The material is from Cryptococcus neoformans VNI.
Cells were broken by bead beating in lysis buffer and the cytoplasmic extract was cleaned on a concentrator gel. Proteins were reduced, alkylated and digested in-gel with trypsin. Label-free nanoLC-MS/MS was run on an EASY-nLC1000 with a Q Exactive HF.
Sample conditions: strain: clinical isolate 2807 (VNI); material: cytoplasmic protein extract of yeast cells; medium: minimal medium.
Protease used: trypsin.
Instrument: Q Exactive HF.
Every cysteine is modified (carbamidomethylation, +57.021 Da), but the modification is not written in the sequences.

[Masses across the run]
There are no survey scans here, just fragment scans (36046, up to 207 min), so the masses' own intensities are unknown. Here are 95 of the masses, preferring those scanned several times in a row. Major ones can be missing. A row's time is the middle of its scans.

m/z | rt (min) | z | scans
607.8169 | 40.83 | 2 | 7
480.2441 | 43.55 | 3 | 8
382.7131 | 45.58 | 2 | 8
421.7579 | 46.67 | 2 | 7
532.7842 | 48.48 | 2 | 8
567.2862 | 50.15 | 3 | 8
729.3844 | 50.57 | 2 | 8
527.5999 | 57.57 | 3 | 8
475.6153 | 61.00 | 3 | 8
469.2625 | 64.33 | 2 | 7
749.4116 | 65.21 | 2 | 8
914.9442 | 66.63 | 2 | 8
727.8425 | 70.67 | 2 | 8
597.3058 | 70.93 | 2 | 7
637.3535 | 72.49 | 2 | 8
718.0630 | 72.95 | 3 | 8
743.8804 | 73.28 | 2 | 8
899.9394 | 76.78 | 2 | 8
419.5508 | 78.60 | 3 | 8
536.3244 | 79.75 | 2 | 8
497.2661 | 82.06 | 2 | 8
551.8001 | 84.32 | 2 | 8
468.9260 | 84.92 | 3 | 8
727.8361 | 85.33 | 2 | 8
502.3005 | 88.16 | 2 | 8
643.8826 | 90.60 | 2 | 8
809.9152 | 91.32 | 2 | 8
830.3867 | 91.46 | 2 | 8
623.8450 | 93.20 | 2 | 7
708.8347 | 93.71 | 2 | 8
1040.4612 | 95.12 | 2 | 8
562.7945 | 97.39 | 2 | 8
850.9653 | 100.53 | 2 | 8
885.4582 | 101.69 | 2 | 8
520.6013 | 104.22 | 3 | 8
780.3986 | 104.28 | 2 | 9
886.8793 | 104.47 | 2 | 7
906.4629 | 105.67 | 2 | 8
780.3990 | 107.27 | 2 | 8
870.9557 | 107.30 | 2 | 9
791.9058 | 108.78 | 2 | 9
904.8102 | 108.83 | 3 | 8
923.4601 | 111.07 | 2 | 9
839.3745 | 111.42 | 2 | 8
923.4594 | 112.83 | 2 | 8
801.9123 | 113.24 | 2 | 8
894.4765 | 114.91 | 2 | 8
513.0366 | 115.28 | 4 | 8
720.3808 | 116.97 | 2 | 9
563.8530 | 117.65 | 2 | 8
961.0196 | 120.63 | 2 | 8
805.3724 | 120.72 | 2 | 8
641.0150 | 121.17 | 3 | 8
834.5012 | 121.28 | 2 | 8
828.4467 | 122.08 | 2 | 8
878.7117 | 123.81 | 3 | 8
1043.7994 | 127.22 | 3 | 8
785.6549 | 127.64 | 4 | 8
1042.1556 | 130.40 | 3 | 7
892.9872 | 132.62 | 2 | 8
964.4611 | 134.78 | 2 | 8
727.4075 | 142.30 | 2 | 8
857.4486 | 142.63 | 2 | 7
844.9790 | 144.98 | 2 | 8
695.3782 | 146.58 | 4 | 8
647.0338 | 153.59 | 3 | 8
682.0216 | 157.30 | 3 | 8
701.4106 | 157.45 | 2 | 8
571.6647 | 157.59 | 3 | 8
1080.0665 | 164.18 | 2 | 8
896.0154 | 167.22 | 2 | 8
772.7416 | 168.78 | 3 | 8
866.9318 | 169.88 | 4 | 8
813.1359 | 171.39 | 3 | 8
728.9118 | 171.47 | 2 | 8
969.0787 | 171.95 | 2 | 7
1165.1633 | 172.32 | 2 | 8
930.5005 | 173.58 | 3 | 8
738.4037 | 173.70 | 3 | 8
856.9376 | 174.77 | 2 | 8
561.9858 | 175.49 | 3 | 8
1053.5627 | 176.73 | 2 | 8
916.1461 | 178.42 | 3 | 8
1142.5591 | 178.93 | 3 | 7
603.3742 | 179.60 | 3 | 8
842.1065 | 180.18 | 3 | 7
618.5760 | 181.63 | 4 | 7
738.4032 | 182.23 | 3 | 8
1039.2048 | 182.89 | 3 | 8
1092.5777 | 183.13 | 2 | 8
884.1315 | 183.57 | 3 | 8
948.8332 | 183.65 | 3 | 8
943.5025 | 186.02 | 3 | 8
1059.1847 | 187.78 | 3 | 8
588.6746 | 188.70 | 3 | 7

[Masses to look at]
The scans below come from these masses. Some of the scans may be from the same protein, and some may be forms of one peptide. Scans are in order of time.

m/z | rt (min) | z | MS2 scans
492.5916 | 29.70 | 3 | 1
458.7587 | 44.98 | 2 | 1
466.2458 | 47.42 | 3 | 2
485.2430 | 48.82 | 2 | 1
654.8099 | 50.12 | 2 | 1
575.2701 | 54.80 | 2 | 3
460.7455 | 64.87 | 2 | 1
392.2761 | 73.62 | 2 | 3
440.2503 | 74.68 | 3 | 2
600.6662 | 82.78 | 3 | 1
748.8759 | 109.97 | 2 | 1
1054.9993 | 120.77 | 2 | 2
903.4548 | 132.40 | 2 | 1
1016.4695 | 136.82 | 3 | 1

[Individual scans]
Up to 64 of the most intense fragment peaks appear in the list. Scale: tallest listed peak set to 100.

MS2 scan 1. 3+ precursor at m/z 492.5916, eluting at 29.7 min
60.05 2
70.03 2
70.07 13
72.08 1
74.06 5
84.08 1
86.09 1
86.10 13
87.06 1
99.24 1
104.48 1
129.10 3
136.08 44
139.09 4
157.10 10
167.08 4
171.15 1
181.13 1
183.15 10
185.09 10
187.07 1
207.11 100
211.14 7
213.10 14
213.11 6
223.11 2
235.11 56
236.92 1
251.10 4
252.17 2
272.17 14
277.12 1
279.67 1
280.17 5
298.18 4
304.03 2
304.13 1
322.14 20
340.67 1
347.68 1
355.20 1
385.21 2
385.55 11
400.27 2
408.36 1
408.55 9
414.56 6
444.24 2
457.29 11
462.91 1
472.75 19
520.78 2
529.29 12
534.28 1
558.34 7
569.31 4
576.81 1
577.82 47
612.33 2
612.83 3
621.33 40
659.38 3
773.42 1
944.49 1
Peptide matches: not identified

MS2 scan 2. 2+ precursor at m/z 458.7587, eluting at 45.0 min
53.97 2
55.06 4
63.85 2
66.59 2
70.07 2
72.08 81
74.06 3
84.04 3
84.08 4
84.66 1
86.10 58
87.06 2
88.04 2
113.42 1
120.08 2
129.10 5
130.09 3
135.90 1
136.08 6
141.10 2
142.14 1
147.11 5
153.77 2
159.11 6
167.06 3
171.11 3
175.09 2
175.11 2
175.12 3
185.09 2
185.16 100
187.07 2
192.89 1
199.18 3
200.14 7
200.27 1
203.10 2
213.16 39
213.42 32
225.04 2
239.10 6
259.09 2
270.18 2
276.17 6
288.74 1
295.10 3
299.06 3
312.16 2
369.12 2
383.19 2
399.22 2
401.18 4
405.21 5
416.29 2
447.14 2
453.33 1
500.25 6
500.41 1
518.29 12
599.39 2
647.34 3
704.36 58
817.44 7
Peptide matches:
1) VLGELETR	99%
What each peak is: y1+ +R at 175.12 | y2+ +T at 276.17 | y3+ +E at 405.21 | y4+ +L at 518.29 | y5+ +E at 647.34 | y6+ +G at 704.36 | y7+ +L at 817.44 | b2+ +VL at 213.16 | b3+ +G at 270.18 | b4+ +E at 399.22 | a2+ at 185.16 | int(LG) at 171.11 | int(GE) at 187.07 | immonium V at 72.08 | immonium T at 74.06 | immonium E-H2O at 84.04 | immonium L/I at 86.10

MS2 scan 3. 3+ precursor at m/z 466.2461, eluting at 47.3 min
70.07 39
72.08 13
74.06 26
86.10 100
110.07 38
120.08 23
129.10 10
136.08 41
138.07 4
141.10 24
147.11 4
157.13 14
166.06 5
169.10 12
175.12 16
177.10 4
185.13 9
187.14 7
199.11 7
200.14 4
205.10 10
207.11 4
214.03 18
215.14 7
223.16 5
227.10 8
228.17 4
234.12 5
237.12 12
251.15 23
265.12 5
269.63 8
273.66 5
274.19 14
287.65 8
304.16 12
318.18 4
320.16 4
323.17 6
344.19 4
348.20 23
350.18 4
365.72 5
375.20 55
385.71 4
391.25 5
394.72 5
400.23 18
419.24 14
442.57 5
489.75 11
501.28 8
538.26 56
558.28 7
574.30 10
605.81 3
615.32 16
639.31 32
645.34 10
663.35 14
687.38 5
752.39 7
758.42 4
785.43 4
Peptide matches:
1) APLHPEITYAER	99%
What each peak is: y1+ +R at 175.12 | y2+ +E at 304.16 | y3+ +A at 375.20 | y4+ +Y at 538.26 | y4++ at 269.63 | y5+ +T at 639.31 | y5++ at 320.16 | y6+ +I at 752.39 | y8++ +PE at 489.75 | y9++ +H at 558.28 | y11++ +PL at 663.35 | y11+++ at 442.57 | b2+ +AP at 169.10 | b4+ +LH at 419.24 | b6+ +PE at 645.34 | b6++ at 323.17 | b7+ +I at 758.42 | y10-H2O++ at 605.81 | a2+ at 141.10 | a4+ at 391.25 | int(IT-CO) at 187.14 | int(PE-CO) at 199.11 | int(IT) at 215.14 | int(LH-CO) at 223.16 | int(PE) at 227.10 | int(TY-CO) at 237.12 | int(LH) at 251.15 | int(TY) at 265.12 | int(PLH) at 348.20 | int(PLHPE) at 574.30 | int(PLHPEI) at 687.38 | immonium P at 70.07 | immonium T at 74.06 | immonium L/I at 86.10 | immonium H at 110.07 | immonium Y at 136.08

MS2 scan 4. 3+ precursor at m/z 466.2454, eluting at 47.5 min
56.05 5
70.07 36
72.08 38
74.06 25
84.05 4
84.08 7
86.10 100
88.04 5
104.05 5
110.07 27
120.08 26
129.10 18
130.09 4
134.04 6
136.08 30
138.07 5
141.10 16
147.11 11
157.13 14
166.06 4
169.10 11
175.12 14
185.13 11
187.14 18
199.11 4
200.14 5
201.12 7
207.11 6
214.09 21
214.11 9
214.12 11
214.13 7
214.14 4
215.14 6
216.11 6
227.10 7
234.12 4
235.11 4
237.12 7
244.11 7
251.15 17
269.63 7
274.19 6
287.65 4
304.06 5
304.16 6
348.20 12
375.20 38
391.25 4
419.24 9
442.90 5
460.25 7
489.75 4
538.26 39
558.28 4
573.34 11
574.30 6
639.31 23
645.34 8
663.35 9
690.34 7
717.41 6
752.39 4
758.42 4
The same precursor as scan 3 and at about the same time. Shared peaks include that scan's y3+, y4+, y4++, y5+, y6+, y8++, y9++ and y11++.
Peptide matches:
1) APLHPEITYAER	99%
What each peak is: y1+ +R at 175.12 | y2+ +E at 304.16 | y3+ +A at 375.20 | y4+ +Y at 538.26 | y4++ at 269.63 | y5+ +T at 639.31 | y6+ +I at 752.39 | y8++ +PE at 489.75 | y9++ +H at 558.28 | y11++ +PL at 663.35 | b2+ +AP at 169.10 | b4+ +LH at 419.24 | b6+ +PE at 645.34 | b7+ +I at 758.42 | a2+ at 141.10 | a4+ at 391.25 | int(IT-CO) at 187.14 | int(PE-CO) at 199.11 | int(YA-CO) at 207.11 | int(IT) at 215.14 | int(PE) at 227.10 | int(YA) at 235.11 | int(LH) at 251.15 | int(PLH) at 348.20 | int(PLHPE) at 574.30 | immonium P at 70.07 | immonium T at 74.06 | immonium E-H2O at 84.05 | immonium L/I at 86.10 | immonium H at 110.07 | immonium Y at 136.08

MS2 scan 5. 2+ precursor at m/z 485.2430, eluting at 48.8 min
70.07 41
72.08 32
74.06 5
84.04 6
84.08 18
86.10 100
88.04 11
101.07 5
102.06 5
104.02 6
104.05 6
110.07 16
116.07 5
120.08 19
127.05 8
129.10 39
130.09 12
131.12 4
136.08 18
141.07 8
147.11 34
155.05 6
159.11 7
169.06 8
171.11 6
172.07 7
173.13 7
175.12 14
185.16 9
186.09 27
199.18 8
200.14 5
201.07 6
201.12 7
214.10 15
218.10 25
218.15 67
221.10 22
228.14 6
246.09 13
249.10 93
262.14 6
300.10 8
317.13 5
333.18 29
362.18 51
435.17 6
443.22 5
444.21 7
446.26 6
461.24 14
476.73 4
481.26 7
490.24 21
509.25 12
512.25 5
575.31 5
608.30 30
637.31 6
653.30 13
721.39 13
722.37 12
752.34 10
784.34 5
Peptide matches:
1) RGFEFDAK	95%
What each peak is: y1+ +K at 147.11 | y2+ +A at 218.15 | y3+ +D at 333.18 | b4+ at 490.24 | b5+ +F at 637.31 | b6+ +D at 752.34 | y1-H2O+ at 129.10 | y1-NH3+ at 130.09 | y2-H2O+ at 200.14 | y2-NH3+ at 201.12 | precursor-NH3++ at 476.73 | immonium E-H2O at 84.04 | immonium K-NH3 at 84.08 | immonium D at 88.04 | immonium E at 102.06 | immonium F at 120.08

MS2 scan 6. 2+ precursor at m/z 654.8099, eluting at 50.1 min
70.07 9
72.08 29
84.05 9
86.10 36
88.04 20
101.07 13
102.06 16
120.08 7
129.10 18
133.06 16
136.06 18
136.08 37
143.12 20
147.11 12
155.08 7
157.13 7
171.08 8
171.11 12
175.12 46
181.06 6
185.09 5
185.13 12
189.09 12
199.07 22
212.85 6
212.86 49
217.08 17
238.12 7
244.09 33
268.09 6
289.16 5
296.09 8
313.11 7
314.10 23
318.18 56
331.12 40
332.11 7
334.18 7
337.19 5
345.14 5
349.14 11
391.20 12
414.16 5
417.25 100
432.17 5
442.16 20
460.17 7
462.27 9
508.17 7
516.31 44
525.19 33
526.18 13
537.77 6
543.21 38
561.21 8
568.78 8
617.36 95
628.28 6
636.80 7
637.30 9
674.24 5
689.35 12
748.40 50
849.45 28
Peptide matches: unassigned

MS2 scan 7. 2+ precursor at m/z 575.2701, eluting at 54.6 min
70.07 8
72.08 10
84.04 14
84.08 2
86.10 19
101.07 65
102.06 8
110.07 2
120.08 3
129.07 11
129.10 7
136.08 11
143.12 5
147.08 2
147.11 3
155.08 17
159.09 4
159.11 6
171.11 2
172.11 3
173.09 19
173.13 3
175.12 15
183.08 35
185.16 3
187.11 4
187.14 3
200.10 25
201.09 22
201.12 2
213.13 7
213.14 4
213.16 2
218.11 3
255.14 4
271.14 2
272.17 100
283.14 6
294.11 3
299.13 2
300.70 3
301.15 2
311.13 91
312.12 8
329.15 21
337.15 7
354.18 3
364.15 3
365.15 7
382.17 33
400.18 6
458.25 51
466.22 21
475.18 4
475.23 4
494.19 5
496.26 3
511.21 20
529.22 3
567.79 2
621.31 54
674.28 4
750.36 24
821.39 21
Peptide matches:
1) EAQAEYWPR	99%
What each peak is: y1+ +R at 175.12 | y2+ +P at 272.17 | y3+ +W at 458.25 | y4+ +Y at 621.31 | y5+ +E at 750.36 | y6+ +A at 821.39 | y7++ +Q at 475.23 | b2+ +EA at 201.09 | b3+ +Q at 329.15 | b4+ +A at 400.18 | b5+ +E at 529.22 | y2-NH3+ at 255.14 | y7-H2O++ at 466.22 | b2-H2O+ at 183.08 | b3-H2O+ at 311.13 | b3-NH3+ at 312.12 | b4-H2O+ at 382.17 | b5-H2O+ at 511.21 | b6-H2O+ at 674.28 | a1+ at 102.06 | a2+ at 173.09 | a3+ at 301.15 | int(AQ-CO) at 172.11 | int(AQ) at 200.10 | int(AQA) at 271.14 | int(AEY) at 364.15 | immonium P at 70.07 | immonium E-H2O at 84.04 | immonium Q at 101.07 | immonium Y at 136.08 | immonium W at 159.09

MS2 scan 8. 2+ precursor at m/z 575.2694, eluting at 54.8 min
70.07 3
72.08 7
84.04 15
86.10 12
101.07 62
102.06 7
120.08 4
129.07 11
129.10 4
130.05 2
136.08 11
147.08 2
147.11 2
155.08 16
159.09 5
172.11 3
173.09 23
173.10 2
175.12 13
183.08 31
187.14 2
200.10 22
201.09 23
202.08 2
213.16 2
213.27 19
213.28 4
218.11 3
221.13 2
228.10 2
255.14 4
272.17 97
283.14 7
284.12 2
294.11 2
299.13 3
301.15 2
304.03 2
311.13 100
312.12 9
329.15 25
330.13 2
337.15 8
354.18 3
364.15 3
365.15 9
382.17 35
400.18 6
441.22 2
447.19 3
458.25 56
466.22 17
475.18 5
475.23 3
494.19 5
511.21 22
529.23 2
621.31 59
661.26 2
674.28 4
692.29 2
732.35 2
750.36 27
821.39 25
The same precursor as scan 7 and at about the same time. Recurring here: that scan's b5+, y1+, y2+, y3+, y4+, y5+, y6+ and y7++.
Peptide matches:
1) EAQAEYWPR	99%
What each peak is: y1+ +R at 175.12 | y2+ +P at 272.17 | y3+ +W at 458.25 | y4+ +Y at 621.31 | y5+ +E at 750.36 | y6+ +A at 821.39 | y7++ +Q at 475.23 | b2+ +EA at 201.09 | b3+ +Q at 329.15 | b4+ +A at 400.18 | b5+ +E at 529.23 | b6+ +Y at 692.29 | y2-NH3+ at 255.14 | y3-NH3+ at 441.22 | y5-H2O+ at 732.35 | y7-H2O++ at 466.22 | b2-H2O+ at 183.08 | b3-H2O+ at 311.13 | b3-NH3+ at 312.12 | b4-H2O+ at 382.17 | b5-H2O+ at 511.21 | b6-H2O+ at 674.28 | a1+ at 102.06 | a2+ at 173.09 | a3+ at 301.15 | int(AQ-CO) at 172.11 | int(AQ) at 200.10 | int(AEY) at 364.15 | immonium P at 70.07 | immonium E-H2O at 84.04 | immonium Q at 101.07 | immonium Y at 136.08 | immonium W at 159.09

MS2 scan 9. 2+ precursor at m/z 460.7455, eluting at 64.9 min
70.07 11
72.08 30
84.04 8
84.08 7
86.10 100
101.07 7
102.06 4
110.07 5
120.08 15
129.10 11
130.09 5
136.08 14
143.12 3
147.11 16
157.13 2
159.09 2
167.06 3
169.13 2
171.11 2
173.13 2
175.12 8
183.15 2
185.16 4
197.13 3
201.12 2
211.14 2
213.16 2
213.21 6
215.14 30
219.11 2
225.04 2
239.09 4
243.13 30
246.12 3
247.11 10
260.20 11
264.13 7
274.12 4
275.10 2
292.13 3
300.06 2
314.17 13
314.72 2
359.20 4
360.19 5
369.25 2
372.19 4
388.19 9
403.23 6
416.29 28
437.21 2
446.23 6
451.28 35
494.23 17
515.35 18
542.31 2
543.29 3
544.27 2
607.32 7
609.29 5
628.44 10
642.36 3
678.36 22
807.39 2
Peptide matches:
1) LEALGFDR	99%
What each peak is: y1+ +R at 175.12 | y3+ +FD at 437.21 | y4+ +G at 494.23 | y5+ +L at 607.32 | y6+ +A at 678.36 | y7+ +E at 807.39 | b2+ +LE at 243.13 | b3+ +A at 314.17 | a2+ at 215.14 | int(LG-CO) at 143.12 | int(LG) at 171.11 | immonium E-H2O at 84.04 | immonium L/I at 86.10 | immonium E at 102.06 | immonium F at 120.08

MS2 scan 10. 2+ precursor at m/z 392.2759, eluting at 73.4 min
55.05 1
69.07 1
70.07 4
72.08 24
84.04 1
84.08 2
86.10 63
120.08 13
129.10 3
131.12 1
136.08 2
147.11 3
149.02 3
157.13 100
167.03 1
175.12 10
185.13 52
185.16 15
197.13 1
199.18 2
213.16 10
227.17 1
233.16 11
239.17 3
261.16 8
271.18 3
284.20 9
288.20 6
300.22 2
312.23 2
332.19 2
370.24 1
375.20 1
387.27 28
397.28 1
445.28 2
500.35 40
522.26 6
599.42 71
Peptide matches:
1) AIVLVLR	99%
What each peak is: y1+ +R at 175.12 | y2+ +L at 288.20 | y3+ +V at 387.27 | y4+ +L at 500.35 | y5+ +V at 599.42 | y5++ at 300.22 | b2+ +AI at 185.13 | b3+ +V at 284.20 | b4+ +L at 397.28 | y2-NH3+ at 271.18 | y3-NH3+ at 370.24 | a2+ at 157.13 | int(IV-CO) at 185.16 | int(IV) at 213.16 | int(VLV) at 312.23 | immonium V at 72.08 | immonium L/I at 86.10

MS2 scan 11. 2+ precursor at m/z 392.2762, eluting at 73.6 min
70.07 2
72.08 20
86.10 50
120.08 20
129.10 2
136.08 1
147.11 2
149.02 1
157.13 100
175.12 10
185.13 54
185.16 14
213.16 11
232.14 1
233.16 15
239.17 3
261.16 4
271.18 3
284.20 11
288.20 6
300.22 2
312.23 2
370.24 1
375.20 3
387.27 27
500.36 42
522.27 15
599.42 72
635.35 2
The same precursor as scan 10 and at about the same time. The peaks in common include that scan's b2+, b3+, y1+, y2+, y3+, y4+, y5+ and y5++.
Peptide matches:
1) AIVLVLR	99%
What each peak is: y1+ +R at 175.12 | y2+ +L at 288.20 | y3+ +V at 387.27 | y4+ +L at 500.36 | y5+ +V at 599.42 | y5++ at 300.22 | b2+ +AI at 185.13 | b3+ +V at 284.20 | y2-NH3+ at 271.18 | y3-NH3+ at 370.24 | a2+ at 157.13 | int(IV-CO) at 185.16 | int(IV) at 213.16 | int(VLV) at 312.23 | immonium V at 72.08 | immonium L/I at 86.10

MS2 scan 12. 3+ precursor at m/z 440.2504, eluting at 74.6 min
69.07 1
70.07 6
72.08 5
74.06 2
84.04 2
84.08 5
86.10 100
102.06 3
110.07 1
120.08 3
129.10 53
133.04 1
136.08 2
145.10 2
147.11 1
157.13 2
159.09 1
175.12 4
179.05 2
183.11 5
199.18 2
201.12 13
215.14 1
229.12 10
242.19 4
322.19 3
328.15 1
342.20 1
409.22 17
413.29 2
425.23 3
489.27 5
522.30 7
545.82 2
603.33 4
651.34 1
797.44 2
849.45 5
Peptide matches:
1) LDIKPTEISFR	99%
What each peak is: y1+ +R at 175.12 | y2+ +F at 322.19 | y3+ +S at 409.22 | y4+ +I at 522.30 | y5+ +E at 651.34 | y7+ +PT at 849.45 | y7++ at 425.23 | y8++ +K at 489.27 | y9++ +I at 545.82 | y10++ +D at 603.33 | b2+ +LD at 229.12 | b3+ +I at 342.20 | b7+ at 797.44 | a2+ at 201.12 | int(IK) at 242.19 | int(PTE) at 328.15 | immonium P at 70.07 | immonium T at 74.06 | immonium E-H2O at 84.04 | immonium K-NH3 at 84.08 | immonium L/I at 86.10 | immonium E at 102.06 | immonium F at 120.08

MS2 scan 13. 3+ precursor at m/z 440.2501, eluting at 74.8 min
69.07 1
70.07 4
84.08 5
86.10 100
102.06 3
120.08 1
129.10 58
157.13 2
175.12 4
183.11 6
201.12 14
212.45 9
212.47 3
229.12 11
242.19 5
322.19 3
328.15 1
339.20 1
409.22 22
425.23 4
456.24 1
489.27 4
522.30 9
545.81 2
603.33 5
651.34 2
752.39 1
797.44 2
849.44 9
Same precursor as scan 12 and at about the same time. Recurring here: scan 12's y3+, y4+, y5+, y7+, y7++, y8++, y9++ and y10++.
Peptide matches:
1) LDIKPTEISFR	99%
What each peak is: y1+ +R at 175.12 | y2+ +F at 322.19 | y3+ +S at 409.22 | y4+ +I at 522.30 | y5+ +E at 651.34 | y6+ +T at 752.39 | y7+ +P at 849.44 | y7++ at 425.23 | y8++ +K at 489.27 | y9++ +I at 545.81 | y10++ +D at 603.33 | b2+ +LD at 229.12 | b7+ at 797.44 | a2+ at 201.12 | int(IK) at 242.19 | int(PTE) at 328.15 | int(KPTE) at 456.24 | immonium P at 70.07 | immonium K-NH3 at 84.08 | immonium L/I at 86.10 | immonium E at 102.06 | immonium F at 120.08

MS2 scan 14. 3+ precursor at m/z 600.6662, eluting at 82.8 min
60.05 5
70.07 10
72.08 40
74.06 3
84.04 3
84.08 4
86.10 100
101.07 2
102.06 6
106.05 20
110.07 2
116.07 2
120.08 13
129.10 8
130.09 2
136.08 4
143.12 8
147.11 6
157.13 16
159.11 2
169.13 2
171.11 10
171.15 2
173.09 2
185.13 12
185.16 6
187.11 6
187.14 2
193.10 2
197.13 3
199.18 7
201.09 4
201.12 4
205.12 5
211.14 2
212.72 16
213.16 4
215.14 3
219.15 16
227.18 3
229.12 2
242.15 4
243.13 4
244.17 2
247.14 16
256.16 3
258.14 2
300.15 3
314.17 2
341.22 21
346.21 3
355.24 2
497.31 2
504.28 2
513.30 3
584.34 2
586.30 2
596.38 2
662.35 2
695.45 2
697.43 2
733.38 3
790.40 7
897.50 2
Peptide matches: unknown

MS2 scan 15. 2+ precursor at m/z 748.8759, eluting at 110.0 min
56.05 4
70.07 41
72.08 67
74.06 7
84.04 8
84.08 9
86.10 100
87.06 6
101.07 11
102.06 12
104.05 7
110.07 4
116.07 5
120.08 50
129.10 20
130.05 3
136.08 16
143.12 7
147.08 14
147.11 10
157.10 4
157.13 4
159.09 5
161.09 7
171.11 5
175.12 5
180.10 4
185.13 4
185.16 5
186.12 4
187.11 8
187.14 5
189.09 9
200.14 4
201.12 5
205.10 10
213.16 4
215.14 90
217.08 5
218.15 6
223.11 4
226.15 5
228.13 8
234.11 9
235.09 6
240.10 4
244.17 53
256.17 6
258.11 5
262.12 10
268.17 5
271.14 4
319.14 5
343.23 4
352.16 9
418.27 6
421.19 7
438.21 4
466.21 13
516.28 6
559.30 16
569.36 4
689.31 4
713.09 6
Peptide matches: unidentified

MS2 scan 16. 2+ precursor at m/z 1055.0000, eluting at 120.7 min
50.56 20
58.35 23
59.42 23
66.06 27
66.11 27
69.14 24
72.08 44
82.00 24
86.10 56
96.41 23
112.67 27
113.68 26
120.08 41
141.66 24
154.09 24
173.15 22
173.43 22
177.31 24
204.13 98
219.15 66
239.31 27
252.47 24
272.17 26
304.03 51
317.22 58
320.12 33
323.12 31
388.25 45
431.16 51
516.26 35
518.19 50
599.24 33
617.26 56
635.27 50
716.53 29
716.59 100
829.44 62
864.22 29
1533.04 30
Peptide matches:
1) EFGDSVGSWPAFPDSAAALGK	90%
What each peak is: y2+ +GK at 204.13 | y3+ +L at 317.22 | y4+ +A at 388.25 | y9+ at 829.44 | b6+ at 635.27 | b4-H2O+ at 431.16 | b5-H2O+ at 518.19 | b6-H2O+ at 617.26 | int(FGD) at 320.12 | immonium V at 72.08 | immonium L/I at 86.10 | immonium F at 120.08

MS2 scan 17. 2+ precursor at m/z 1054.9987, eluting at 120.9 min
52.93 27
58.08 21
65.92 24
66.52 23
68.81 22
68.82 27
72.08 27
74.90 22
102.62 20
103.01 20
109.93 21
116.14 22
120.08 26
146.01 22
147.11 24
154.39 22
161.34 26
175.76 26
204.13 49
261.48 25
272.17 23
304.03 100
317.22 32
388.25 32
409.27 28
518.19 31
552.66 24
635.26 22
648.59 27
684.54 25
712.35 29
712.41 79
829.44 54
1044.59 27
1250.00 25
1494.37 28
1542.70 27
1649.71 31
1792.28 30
The same precursor as scan 16 and at about the same time. Shared peaks include scan 16's b6+, y2+, y3+, y4+ and y9+.
Peptide matches:
1) EFGDSVGSWPAFPDSAAALGK	90%
What each peak is: y1+ +K at 147.11 | y2+ +G at 204.13 | y3+ +L at 317.22 | y4+ +A at 388.25 | y9+ at 829.44 | b6+ at 635.26 | b5-H2O+ at 518.19 | immonium V at 72.08 | immonium F at 120.08

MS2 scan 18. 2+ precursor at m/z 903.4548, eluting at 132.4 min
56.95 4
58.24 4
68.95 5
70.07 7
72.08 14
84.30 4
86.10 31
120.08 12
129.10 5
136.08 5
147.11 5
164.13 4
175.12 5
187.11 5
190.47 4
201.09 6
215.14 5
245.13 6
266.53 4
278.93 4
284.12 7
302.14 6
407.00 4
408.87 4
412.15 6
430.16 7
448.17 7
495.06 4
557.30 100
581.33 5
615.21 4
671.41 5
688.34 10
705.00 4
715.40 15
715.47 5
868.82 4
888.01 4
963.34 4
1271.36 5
Peptide matches:
1) SGTSDPFLSLLMPPSTR	55%
What each peak is: y1+ +R at 175.12 | y5+ at 557.30 | y6+ +M at 688.34 | b5+ at 448.17 | b5-H2O+ at 430.16 | int(PF) at 245.13 | immonium P at 70.07 | immonium L/I at 86.10 | immonium F at 120.08

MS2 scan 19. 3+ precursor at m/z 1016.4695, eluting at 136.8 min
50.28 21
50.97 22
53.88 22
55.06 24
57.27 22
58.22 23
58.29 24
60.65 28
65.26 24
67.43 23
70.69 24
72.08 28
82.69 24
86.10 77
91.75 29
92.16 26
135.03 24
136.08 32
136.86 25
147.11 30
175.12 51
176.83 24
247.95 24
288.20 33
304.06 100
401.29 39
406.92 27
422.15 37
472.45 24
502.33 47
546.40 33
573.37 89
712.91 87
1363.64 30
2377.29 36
Peptide matches: no peptide assigned

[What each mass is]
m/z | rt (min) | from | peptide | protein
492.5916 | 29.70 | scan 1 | unknown | -
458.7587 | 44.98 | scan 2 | VLGELETR | Haloacid dehalogenase, type II (J9VGQ0)
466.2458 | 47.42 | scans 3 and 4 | APLHPEITYAER | CS domain-containing protein (J9VN86)
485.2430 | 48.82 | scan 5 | RGFEFDAK | PSD2
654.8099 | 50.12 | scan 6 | unknown | -
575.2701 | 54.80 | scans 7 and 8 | EAQAEYWPR | CS domain-containing protein (J9VN86)
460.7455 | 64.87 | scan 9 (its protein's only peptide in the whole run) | LEALGFDR | UV excision repair protein RAD23 (J9VFR1) (rests on one peptide)
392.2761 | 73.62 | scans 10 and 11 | AIVLVLR | CS domain-containing protein (J9VN86)
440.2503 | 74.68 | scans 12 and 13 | LDIKPTEISFR | CS domain-containing protein (J9VN86)
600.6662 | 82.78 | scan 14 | unknown | -
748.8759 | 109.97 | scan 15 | unknown | -
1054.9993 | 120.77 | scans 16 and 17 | EFGDSVGSWPAFPDSAAALGK | Haloacid dehalogenase, type II (J9VGQ0)
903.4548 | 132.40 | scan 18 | SGTSDPFLSLLMPPSTR (uncertain) | PSD2, if the peptide is right
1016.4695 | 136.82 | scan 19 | unknown | -

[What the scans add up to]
- Scans 2, 16 and 17: 2 peptides of Haloacid dehalogenase, type II (CNAG_04067, J9VGQ0). These scans cover residues 47-54 and 90-110 of its 241 residues.
- Scans 3, 4, 7, 8, 10, 11, 12 and 13: 4 peptides of CS domain-containing protein (CNAG_07558, J9VN86). These scans cover residues 2-13, 39-49, 87-93 and 96-104 of its 232 residues.